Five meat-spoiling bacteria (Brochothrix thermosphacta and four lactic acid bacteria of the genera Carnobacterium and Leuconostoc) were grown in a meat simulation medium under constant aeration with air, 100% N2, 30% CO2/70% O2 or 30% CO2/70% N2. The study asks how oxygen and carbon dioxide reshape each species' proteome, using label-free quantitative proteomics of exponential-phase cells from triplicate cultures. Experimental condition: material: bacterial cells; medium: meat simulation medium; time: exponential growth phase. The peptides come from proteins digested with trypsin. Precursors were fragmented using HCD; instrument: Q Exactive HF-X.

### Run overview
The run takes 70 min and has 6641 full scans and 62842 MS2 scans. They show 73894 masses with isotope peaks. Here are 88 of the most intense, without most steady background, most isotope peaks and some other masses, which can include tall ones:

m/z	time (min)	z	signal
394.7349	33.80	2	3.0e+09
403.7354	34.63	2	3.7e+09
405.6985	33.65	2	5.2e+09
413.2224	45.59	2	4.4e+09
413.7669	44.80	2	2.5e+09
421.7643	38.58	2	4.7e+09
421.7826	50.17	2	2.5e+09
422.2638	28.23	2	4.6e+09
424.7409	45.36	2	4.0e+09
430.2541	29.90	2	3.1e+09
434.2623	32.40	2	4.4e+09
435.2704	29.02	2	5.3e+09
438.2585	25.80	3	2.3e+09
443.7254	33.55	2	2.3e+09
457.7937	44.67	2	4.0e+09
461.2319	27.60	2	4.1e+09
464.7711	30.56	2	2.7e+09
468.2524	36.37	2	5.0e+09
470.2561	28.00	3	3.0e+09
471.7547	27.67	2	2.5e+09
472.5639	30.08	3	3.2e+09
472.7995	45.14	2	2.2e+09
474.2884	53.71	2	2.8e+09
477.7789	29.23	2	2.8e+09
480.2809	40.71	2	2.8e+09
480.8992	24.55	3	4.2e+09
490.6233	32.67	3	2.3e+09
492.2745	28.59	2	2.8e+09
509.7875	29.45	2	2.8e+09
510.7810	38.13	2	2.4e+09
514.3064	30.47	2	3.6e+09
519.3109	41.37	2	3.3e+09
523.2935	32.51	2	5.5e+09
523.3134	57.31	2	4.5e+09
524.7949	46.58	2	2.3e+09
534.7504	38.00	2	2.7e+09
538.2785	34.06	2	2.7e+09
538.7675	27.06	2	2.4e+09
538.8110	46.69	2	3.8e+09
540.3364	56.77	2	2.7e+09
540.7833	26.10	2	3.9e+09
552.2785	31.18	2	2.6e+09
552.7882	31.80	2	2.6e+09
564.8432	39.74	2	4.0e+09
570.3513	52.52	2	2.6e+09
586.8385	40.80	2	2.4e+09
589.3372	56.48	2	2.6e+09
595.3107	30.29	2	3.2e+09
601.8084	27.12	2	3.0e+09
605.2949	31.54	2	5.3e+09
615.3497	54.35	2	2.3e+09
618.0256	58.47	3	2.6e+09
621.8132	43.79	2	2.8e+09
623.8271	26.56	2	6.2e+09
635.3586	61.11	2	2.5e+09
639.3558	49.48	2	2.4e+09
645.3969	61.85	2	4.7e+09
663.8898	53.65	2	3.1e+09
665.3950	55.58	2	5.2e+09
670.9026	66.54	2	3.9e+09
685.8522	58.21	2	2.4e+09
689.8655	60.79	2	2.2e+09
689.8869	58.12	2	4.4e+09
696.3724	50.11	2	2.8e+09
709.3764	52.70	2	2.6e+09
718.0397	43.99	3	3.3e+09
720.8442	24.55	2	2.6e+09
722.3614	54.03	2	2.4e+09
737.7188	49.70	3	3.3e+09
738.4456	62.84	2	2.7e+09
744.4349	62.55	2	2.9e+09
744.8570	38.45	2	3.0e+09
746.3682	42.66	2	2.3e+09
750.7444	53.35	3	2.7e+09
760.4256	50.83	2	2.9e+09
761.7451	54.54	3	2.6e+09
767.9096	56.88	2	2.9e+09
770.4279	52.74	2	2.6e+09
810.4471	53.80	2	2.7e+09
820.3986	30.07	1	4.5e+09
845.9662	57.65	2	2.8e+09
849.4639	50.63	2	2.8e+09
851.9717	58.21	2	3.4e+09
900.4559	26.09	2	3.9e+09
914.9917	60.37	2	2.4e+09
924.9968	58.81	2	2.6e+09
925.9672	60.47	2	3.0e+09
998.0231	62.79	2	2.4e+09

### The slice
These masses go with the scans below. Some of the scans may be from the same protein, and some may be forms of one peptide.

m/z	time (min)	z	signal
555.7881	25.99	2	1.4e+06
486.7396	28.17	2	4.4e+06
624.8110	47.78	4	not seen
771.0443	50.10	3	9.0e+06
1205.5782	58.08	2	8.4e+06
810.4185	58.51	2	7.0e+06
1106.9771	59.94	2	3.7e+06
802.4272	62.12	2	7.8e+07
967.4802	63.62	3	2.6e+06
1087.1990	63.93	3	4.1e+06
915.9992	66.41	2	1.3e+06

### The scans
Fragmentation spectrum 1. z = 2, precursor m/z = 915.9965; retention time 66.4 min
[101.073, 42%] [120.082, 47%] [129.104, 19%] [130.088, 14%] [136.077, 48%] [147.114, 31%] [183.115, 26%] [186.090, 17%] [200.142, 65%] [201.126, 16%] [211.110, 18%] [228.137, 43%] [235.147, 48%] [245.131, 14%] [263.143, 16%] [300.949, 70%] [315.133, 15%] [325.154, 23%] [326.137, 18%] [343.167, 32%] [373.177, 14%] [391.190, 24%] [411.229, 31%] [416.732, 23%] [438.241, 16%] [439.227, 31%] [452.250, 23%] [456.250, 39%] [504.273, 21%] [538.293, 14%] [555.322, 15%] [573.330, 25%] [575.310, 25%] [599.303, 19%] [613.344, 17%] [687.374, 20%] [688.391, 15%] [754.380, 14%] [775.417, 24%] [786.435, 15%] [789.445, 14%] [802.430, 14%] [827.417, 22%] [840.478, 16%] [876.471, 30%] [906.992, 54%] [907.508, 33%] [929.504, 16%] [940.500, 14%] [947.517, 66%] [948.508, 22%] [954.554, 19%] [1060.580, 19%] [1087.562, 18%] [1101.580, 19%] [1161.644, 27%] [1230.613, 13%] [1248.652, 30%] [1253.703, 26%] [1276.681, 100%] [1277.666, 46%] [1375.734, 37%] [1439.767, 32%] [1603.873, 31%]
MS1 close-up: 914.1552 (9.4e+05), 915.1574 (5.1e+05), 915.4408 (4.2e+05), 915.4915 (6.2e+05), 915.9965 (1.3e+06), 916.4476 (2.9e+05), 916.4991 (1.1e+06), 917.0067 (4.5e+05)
What each peak is: y_1 at 147.114 | y_3 at 391.190 | y_4 at 504.273 | y_5 at 575.310 | y_6 at 688.391 | y_7 at 789.445 | y_8 at 876.471 | y_9 at 947.517 | y_11 at 1161.644 | y_12 at 1276.681 | y_13 at 1375.734 | y_15 at 1603.873 | y_15++ at 802.430 | b_2 at 228.137 | b_3 at 343.167 | b_4 at 456.250 | b_5 at 555.322 | y_1-H2O at 129.104 | y_1-NH3 at 130.088 | y_3-H2O at 373.177 | y_9-H2O at 929.504 | b_2-NH3 at 211.110 | b_3-H2O at 325.154 | b_3-NH3 at 326.137 | b_4-H2O at 438.241 | b_4-NH3 at 439.227 | b_5-NH3 at 538.293 | b_7-NH3 at 754.380 | a_1 at 101.073 | a_2 at 200.142 | precursor-H2O++ at 906.992
Top hit: QVDLVDTIASTLAIEDK (90%)
From: Acyl-CoA synthetase (RAK27_14900, A0AAW9JZ88)

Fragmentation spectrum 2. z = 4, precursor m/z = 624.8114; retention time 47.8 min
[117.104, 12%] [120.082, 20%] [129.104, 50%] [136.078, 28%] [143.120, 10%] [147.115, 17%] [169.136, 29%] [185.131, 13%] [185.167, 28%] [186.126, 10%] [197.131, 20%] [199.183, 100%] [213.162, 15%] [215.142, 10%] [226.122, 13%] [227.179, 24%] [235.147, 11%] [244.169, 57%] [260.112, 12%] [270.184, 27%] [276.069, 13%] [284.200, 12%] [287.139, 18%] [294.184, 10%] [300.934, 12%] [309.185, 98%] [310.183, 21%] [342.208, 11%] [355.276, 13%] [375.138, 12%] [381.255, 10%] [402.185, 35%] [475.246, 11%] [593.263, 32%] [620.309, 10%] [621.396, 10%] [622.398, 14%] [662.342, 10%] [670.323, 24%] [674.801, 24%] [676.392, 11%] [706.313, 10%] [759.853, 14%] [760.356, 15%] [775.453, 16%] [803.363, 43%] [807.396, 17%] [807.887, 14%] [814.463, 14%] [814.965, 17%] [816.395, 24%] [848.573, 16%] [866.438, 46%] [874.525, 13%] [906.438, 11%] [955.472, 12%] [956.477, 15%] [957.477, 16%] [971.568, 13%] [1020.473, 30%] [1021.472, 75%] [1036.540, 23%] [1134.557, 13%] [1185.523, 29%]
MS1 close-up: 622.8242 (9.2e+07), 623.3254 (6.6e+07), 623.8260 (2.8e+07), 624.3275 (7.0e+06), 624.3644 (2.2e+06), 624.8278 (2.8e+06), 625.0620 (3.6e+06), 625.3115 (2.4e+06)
What each peak is: y_3 at 475.246 | y_9 at 1185.523 | y_9++ at 593.263 | y_10++ at 674.801 | y_12++ at 759.853 | y_13++ at 816.395 | b_2 at 186.126 | y_13-H2O++ at 807.396 | y_13-NH3++ at 807.887 | precursor-H2O++++ at 620.309 | imm(Y) at 136.078 | y_12++ isotope at 760.356
Top hit: GKNGSPQPVLAVYPTHEMDWNR (90%)
From: Acyl-CoA synthetase (RAK27_14900, A0AAW9JZ88)

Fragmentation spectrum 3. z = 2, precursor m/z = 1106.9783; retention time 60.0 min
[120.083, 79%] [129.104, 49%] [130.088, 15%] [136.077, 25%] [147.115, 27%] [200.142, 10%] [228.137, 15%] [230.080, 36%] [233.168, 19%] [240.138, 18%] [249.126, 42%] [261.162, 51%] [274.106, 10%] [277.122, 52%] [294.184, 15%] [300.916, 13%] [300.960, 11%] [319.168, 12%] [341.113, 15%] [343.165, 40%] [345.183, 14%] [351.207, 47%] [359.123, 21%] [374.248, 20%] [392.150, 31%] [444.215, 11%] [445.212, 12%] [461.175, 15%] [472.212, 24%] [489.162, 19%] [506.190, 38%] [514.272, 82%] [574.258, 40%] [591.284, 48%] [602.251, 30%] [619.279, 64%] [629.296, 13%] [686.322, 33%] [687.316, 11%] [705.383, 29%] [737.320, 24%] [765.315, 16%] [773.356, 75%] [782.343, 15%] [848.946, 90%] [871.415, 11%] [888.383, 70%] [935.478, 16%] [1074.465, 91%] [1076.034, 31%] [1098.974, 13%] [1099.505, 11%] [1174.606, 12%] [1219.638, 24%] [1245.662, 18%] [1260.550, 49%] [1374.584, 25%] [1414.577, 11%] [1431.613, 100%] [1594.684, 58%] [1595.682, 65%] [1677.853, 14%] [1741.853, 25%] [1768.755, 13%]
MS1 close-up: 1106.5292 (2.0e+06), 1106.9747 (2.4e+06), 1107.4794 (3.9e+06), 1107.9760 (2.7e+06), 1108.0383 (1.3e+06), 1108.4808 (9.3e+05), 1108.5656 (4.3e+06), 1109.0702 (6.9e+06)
What each peak is: y_1 at 147.115 | y_2 at 294.184 | y_3 at 351.207 | y_4 at 514.272 | y_5 at 629.296 | y_6 at 686.322 | y_7 at 773.356 | y_8 at 888.383 | y_9 at 1074.465 | y_10 at 1260.550 | y_11 at 1374.584 | y_12 at 1431.613 | y_13 at 1594.684 | b_2 at 277.122 | b_3 at 392.150 | b_4 at 506.190 | b_5 at 619.279 | b_6 at 782.343 | y_1-H2O at 129.104 | y_1-NH3 at 130.088 | y_12-NH3 at 1414.577 | b_5-NH3 at 602.251 | b_6-NH3 at 765.315 | a_2 at 249.126 | a_5 at 591.284 | int NL-CO at 200.142 | int NL at 228.137 | int DN at 230.080 | int EDN-H2O at 341.113 | int DNL at 343.165 | int EDN at 359.123 | int EDNL at 472.212 | imm(F) at 120.083 | imm(Y) at 136.077 | y_13 isotope at 1595.682
Top hit: FEDNLYGNWWDSGDYGFK (99%)
From: Acyl-CoA synthetase (RAK27_14900, A0AAW9JZ88)

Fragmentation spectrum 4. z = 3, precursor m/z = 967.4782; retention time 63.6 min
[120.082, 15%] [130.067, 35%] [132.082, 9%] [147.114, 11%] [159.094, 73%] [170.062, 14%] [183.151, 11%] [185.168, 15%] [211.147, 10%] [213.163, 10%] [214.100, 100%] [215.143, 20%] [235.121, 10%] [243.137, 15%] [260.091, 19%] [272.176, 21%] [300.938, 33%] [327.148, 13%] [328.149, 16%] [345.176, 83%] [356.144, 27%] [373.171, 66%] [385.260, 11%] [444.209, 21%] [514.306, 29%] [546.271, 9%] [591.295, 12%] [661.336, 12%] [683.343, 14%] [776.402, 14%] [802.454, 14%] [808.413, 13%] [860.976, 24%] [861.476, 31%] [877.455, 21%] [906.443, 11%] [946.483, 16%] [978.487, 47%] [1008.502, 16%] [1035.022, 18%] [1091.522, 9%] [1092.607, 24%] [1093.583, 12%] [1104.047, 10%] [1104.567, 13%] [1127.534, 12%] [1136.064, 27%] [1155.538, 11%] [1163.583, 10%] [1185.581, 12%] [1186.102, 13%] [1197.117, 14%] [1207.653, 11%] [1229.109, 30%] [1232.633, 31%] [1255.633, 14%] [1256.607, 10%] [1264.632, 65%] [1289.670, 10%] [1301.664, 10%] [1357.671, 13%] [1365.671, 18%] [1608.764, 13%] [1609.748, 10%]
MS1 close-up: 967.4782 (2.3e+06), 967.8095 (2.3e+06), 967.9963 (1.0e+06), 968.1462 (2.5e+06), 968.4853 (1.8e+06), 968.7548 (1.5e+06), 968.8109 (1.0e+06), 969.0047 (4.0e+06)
What each peak is: y_2 at 272.176 | y_3 at 385.260 | y_4 at 514.306 | y_6 at 776.402 | y_7 at 877.455 | y_8 at 1008.502 | y_9 at 1155.538 | y_11 at 1365.671 | y_11++ at 683.343 | y_13 at 1608.764 | y_16++ at 978.487 | y_17++ at 1035.022 | y_19++ at 1136.064 | y_20++ at 1185.581 | y_21++ at 1229.109 | y_22++ at 1264.632 | y_23++ at 1357.671 | b_2 at 373.171 | b_3 at 444.209 | y_16-CH4SO++ at 946.483 | y_21-CH4SO++ at 1197.117 | y_22-CH4SO++ at 1232.633 | y_22-H2O++ at 1255.633 | b_19-H2O++ at 1127.534 | a_2 at 345.176 | int LP-CO at 183.151 | int LP at 211.147 | int EL-CO at 215.143 | int PH at 235.121 | int EL at 243.137 | int PHLNE at 591.295 | imm(F) at 120.082 | imm(W) at 159.094
Top hit: WWASVSDLPHLNEPIM[+15.9949]MTFDELPR (95%)
From: Acyl-CoA synthetase (RAK27_14900, A0AAW9JZ88)

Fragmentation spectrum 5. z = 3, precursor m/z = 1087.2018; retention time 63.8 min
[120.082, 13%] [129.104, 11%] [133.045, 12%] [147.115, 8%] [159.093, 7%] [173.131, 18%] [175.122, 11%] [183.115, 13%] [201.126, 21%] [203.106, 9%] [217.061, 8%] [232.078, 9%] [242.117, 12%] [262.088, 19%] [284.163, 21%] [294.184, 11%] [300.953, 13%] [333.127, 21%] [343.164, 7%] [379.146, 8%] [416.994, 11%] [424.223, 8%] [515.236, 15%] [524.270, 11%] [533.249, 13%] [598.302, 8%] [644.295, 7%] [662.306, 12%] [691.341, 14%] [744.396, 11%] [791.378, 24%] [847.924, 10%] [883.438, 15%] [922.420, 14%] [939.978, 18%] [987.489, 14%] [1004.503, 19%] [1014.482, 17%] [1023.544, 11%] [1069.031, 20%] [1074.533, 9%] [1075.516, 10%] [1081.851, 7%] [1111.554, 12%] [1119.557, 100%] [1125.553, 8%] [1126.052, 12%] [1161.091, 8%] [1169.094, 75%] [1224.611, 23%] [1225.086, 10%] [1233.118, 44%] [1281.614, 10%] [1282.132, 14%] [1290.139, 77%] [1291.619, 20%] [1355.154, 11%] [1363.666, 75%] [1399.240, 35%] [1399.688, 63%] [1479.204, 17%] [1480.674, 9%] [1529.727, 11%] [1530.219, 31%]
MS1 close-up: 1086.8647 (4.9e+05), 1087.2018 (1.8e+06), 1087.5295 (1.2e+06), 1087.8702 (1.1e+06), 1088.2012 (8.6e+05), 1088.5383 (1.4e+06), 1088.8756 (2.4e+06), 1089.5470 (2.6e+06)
What each peak is: y_1 at 175.122 | y_3 at 524.270 | y_7 at 1023.544 | y_9++ at 598.302 | y_11++ at 691.341 | y_13++ at 791.378 | y_14++ at 847.924 | y_15++ at 883.438 | y_16++ at 939.978 | y_17++ at 1004.503 | y_18++ at 1069.031 | y_19++ at 1119.557 | y_20++ at 1169.094 | y_21++ at 1233.118 | y_22++ at 1290.139 | y_23++ at 1363.666 | y_25++ at 1479.204 | y_26++ at 1529.727 | b_2 at 201.126 | b_5 at 533.249 | b_8 at 922.420 | y_21-NH3++ at 1224.611 | y_22-NH3++ at 1281.614 | y_23-NH3++ at 1355.154 | b_2-H2O at 183.115 | b_3-H2O at 284.163 | b_5-H2O at 515.236 | b_6-H2O at 662.306 | a_2 at 173.131 | int TT at 203.106 | int C[+57.0215]A at 232.078 | int TC[+57.0215] at 262.088 | int TC[+57.0215]A at 333.127 | int C[+57.0215]AF at 379.146 | imm(F) at 120.082 | imm(C(cam)) at 133.045 | imm(W) at 159.093 | y_26++ isotope at 1530.219
Top hit: VTTC[+57.0215]AFNQVTEELAIAEGEGDRTLEYWR via the M+1 peak (99%)
From: ASCH domain-containing protein (RAK27_02920, A0AAW9K1E6)

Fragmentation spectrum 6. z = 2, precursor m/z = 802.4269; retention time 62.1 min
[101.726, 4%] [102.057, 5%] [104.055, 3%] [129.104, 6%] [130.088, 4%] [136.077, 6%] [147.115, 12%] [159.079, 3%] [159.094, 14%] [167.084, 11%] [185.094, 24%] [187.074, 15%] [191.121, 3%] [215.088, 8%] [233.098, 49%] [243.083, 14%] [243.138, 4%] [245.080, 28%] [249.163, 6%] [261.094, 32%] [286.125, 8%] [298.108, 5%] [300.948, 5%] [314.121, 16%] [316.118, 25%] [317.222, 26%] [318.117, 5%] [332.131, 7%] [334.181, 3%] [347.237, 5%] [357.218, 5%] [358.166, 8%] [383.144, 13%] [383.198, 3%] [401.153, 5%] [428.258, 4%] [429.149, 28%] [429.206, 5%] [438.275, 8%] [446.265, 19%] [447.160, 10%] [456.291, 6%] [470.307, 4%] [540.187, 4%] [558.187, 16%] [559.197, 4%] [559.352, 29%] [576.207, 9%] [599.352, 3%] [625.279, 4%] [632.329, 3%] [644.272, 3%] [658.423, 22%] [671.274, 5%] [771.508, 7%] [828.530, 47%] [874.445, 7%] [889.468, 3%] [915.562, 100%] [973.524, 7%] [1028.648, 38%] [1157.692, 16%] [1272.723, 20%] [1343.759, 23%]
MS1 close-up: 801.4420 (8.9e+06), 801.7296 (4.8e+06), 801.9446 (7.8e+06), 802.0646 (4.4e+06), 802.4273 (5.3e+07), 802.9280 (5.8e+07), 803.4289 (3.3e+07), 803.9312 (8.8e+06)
What each peak is: y_1 at 147.115 | y_3 at 317.222 | y_4 at 446.265 | y_5 at 559.352 | y_6 at 658.423 | y_7 at 771.508 | y_8 at 828.530 | y_9 at 915.562 | y_10 at 1028.648 | y_11 at 1157.692 | y_12 at 1272.723 | y_13 at 1343.759 | b_2 at 261.094 | b_3 at 332.131 | b_4 at 447.160 | b_5 at 576.207 | y_1-H2O at 129.104 | y_1-NH3 at 130.088 | y_4-H2O at 428.258 | b_2-H2O at 243.083 | b_3-H2O at 314.121 | b_4-H2O at 429.149 | b_6-H2O at 671.274 | a_1 at 102.057 | a_2 at 233.098 | int AD-CO at 159.079 | int AD at 187.074 | int EL at 243.138 | int DE at 245.080 | int ADE-H2O at 298.108 | int ADE at 316.118 | int MAD at 318.117 | int SGLV at 357.218 | int DEL at 358.166 | int ADEL at 429.206 | imm(M) at 104.055
Top hit: EMADELSGLVLEGLK (99%)
From: ASCH domain-containing protein (RAK27_02920, A0AAW9K1E6)

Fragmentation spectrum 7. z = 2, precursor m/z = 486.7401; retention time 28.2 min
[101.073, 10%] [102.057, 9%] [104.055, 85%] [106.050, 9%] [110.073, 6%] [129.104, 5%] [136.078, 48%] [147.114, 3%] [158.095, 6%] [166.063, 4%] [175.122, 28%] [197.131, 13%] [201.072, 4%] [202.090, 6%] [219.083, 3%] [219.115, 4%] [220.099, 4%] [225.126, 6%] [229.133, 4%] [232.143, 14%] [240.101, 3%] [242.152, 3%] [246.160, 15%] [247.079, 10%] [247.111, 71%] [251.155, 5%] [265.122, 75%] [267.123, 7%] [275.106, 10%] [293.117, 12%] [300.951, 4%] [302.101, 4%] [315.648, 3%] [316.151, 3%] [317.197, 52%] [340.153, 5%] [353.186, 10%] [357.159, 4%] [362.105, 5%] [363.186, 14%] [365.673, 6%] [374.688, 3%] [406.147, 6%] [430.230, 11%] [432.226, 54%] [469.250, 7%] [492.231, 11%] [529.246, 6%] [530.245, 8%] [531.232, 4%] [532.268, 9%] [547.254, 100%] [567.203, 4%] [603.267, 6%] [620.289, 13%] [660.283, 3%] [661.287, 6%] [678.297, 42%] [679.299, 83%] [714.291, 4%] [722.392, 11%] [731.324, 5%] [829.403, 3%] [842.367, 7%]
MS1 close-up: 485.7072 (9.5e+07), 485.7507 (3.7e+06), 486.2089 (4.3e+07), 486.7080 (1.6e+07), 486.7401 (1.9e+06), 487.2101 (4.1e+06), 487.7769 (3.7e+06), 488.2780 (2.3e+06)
What each peak is: y_1 at 175.122 | y_2 at 232.143 | y_3 at 363.186 | y_4 at 492.231 | y_5 at 620.289 | b_2 at 225.126 | b_3 at 353.186 | y_1-NH3 at 158.095 | y_5-NH3 at 603.267 | y_6-NH3 at 731.324 | y_6-H2O++ at 365.673 | a_2 at 197.131 | imm(Q) at 101.073 | imm(E) at 102.057 | imm(M) at 104.055
Top hit: [-17.0265]-QLQQEMGR (99%)
From: a variant or close relative of Quaternary amine transport ATP-binding protein (RAK27_17090, A0AAW9JUZ1)
Another precursor seems to contribute: EYMDDAAR, charge 2, m/z 485.71; its peaks: y_2 at 246.160 | b_2 at 293.117 | y_3 at 317.197 | y_4 at 432.226 | y_5 at 547.254 | y_6 at 678.297

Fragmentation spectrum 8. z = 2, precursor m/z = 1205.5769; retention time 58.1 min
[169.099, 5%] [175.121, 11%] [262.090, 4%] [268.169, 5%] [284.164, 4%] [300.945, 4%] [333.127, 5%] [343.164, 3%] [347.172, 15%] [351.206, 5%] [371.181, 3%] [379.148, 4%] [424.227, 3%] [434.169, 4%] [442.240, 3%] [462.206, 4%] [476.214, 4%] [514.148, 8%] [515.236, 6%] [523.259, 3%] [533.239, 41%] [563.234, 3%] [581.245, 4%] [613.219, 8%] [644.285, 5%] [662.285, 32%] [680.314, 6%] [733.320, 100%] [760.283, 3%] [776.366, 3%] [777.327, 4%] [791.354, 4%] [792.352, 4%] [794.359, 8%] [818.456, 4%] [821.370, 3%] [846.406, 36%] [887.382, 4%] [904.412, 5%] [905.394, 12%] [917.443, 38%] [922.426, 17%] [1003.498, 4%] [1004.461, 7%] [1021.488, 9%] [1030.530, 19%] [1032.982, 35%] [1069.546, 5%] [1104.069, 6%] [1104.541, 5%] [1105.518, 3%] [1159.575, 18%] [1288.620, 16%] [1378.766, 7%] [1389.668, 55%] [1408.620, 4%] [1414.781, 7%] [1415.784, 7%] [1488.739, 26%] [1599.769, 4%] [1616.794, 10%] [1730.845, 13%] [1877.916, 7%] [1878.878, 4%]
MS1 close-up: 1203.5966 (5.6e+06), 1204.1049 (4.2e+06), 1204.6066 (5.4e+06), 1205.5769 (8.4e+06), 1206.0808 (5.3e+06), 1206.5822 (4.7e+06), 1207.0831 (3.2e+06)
What each peak is: y_1 at 175.121 | y_3 at 347.172 | y_4 at 476.214 | y_6 at 662.285 | y_7 at 733.320 | y_8 at 846.406 | y_9 at 917.443 | y_10 at 1030.530 | y_11 at 1159.575 | y_12 at 1288.620 | y_13 at 1389.668 | y_14 at 1488.739 | y_15 at 1616.794 | y_16 at 1730.845 | y_20++ at 1105.518 | b_4 at 462.206 | b_5 at 533.239 | b_6 at 680.314 | b_7 at 794.359 | b_8 at 922.426 | b_9 at 1021.488 | b_17 at 1877.916 | y_15-NH3 at 1599.769 | b_3-H2O at 284.164 | b_5-H2O at 515.236 | b_7-NH3 at 777.327 | b_8-H2O at 904.412 | b_8-NH3 at 905.394 | b_9-NH3 at 1004.461 | int TC[+57.0215] at 262.090 | int TC[+57.0215]A at 333.127 | int C[+57.0215]AF at 379.148
Top hit: VTTC[+57.0215]AFNQVTEELAIAEGEGDR (99%)
From: ASCH domain-containing protein (RAK27_02920, A0AAW9K1E6)

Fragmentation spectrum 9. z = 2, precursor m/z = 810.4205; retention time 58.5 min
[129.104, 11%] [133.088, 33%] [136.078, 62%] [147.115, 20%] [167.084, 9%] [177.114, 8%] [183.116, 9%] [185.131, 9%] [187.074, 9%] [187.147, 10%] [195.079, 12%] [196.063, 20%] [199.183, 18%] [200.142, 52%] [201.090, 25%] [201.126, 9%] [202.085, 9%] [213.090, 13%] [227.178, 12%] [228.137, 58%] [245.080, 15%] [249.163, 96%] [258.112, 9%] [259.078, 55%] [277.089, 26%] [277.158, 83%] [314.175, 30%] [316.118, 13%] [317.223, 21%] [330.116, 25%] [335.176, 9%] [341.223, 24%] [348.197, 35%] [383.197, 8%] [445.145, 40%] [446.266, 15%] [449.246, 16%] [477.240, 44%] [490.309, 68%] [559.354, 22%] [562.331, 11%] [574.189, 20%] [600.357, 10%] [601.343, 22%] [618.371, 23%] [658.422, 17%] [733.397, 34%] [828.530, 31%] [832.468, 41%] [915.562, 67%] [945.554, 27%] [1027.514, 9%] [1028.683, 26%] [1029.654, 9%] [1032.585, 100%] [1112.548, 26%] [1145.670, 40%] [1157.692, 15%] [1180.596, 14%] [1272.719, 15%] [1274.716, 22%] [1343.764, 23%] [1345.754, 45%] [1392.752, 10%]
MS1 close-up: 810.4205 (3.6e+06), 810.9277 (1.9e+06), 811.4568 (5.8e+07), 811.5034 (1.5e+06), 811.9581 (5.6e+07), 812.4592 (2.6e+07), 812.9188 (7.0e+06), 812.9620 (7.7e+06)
Against scan 6, the neutral mass is about 15.99 Da heavier. Recurring here: that scan's y_4, y_5, y_6, y_8, y_9, y_11, y_12 and y_13. Shifted by that mass: scan 6's b_2 to 277.089.
What each peak is: y_1 at 147.115 | y_3 at 317.223 | y_4 at 446.266 | y_5 at 559.354 | y_6 at 658.422 | y_8 at 828.530 | y_9 at 915.562 | y_11 at 1157.692 | y_12 at 1272.719 | y_13 at 1343.764 | b_2 at 277.089 | y_1-H2O at 129.104 | b_2-CH4SO at 213.090 | b_2-H2O at 259.078 | b_3-H2O at 330.116 | b_4-H2O at 445.145 | b_5-H2O at 574.189 | int ADE at 316.118
Top hit: EM[+15.9949]ADELSGLVLEGLK (90%)
From: ASCH domain-containing protein (RAK27_02920, A0AAW9K1E6)

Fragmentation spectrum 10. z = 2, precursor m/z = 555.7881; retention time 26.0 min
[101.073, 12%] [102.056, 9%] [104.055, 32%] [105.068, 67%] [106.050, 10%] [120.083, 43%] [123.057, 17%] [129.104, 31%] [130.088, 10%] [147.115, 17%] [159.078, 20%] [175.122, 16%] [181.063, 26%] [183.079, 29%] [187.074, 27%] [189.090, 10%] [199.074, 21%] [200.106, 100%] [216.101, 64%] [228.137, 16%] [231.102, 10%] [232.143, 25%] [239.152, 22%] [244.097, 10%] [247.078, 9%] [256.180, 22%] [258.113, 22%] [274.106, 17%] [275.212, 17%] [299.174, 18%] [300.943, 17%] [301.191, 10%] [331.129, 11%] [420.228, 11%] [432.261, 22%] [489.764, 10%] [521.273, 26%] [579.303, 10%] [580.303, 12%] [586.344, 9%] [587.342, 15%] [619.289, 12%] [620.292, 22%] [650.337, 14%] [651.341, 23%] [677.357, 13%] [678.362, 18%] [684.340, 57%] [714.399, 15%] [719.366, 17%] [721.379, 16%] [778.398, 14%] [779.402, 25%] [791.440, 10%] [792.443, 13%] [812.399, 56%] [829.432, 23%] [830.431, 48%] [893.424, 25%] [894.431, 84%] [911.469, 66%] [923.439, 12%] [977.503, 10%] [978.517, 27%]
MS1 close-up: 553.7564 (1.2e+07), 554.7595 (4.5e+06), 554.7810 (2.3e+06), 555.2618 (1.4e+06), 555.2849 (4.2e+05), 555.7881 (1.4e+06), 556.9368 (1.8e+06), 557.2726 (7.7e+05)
What each peak is: y_1 at 175.122 | y_2 at 232.143 | y_4 at 420.228 | y_5 at 521.273 | y_6 at 684.340 | y_7 at 812.399 | y_8 at 911.469 | b_2 at 200.106 | b_3 at 299.174 | b_2-NH3 at 183.079 | imm(Q) at 101.073
Top hit: AQVQYTSTGR (75%)

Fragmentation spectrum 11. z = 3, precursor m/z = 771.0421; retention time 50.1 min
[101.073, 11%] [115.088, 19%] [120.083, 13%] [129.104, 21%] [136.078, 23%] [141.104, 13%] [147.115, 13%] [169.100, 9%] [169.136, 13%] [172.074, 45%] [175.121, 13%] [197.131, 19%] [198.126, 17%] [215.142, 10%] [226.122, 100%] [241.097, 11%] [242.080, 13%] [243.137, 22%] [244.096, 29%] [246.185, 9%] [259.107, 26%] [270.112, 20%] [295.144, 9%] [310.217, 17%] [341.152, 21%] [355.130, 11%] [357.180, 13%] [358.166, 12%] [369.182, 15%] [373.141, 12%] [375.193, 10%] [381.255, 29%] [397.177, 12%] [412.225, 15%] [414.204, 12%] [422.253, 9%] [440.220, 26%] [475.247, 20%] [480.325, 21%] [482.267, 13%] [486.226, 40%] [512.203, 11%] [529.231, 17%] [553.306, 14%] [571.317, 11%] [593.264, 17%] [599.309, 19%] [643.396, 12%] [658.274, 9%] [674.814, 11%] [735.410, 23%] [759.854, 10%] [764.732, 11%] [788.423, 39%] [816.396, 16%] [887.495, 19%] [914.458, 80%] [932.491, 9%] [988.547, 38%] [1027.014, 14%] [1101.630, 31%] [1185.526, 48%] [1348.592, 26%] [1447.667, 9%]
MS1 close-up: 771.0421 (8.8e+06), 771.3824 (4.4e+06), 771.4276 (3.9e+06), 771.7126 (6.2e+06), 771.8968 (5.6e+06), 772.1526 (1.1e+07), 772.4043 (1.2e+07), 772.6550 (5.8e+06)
Against scan 2, this peptide measures about 185.11 Da lighter. Recurring here: scan 2's y_3, y_9, y_9++, y_12++ and y_13++.
What each peak is: y_1 at 175.121 | y_3 at 475.247 | y_9 at 1185.526 | y_9++ at 593.264 | y_10 at 1348.592 | y_11 at 1447.667 | y_12++ at 759.854 | y_13++ at 816.396 | y_15++ at 914.458 | y_17++ at 1027.014 | b_2 at 172.074 | b_3 at 259.107 | b_3-H2O at 241.097 | b_3-NH3 at 242.080 | int PVL at 310.217 | int PVLA at 381.255 | int PVLAV at 480.325 | imm(Q) at 101.073 | imm(Y) at 136.078
Top hit: NGSPQPVLAVYPTHEMDWNR (90%)
From: Acyl-CoA synthetase (RAK27_14900, A0AAW9JZ88)
Another precursor seems to contribute: APGDVLTVGEEVQVK, charge 2, m/z 770.93; its peaks: y_1 at 147.115 | b_2 at 169.100 | b_3 at 226.122 | y_2 at 246.185 | b_4 at 341.152 | b_5 at 440.220 | b_6 at 553.306 | y_7 at 788.423 | y_8 at 887.495 | y_9 at 988.547 | y_10 at 1101.630

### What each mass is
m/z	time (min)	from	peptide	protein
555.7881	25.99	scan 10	AQVQYTSTGR (uncertain)	-
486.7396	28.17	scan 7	[-17.0265]-QLQQEMGR	a variant or close relative of Quaternary amine transport ATP-binding protein (A0AAW9JUZ1)
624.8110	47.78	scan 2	GKNGSPQPVLAVYPTHEMDWNR	Acyl-CoA synthetase (A0AAW9JZ88)
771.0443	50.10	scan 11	NGSPQPVLAVYPTHEMDWNR	Acyl-CoA synthetase (A0AAW9JZ88)
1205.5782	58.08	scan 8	VTTC[+57.0215]AFNQVTEELAIAEGEGDR	ASCH domain-containing protein (A0AAW9K1E6)
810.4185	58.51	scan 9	EM[+15.9949]ADELSGLVLEGLK	ASCH domain-containing protein (A0AAW9K1E6)
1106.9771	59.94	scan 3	FEDNLYGNWWDSGDYGFK	Acyl-CoA synthetase (A0AAW9JZ88)
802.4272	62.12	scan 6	EMADELSGLVLEGLK	ASCH domain-containing protein (A0AAW9K1E6)
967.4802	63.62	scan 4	WWASVSDLPHLNEPIM[+15.9949]MTFDELPR	Acyl-CoA synthetase (A0AAW9JZ88)
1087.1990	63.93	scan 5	VTTC[+57.0215]AFNQVTEELAIAEGEGDRTLEYWR via the M+1 peak	ASCH domain-containing protein (A0AAW9K1E6)
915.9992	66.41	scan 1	QVDLVDTIASTLAIEDK	Acyl-CoA synthetase (A0AAW9JZ88)

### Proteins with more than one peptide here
- Scans 1, 2, 3, 4 and 11: 5 peptides of Acyl-CoA synthetase (RAK27_14900, A0AAW9JZ88). These scans cover residues 383-400, 412-428 and 444-489 of its 506 residues.
- Scans 5, 6, 8 and 9: 3 peptides of ASCH domain-containing protein (RAK27_02920, A0AAW9K1E6). These scans cover residues 20-34 and 76-103 of its 138 residues.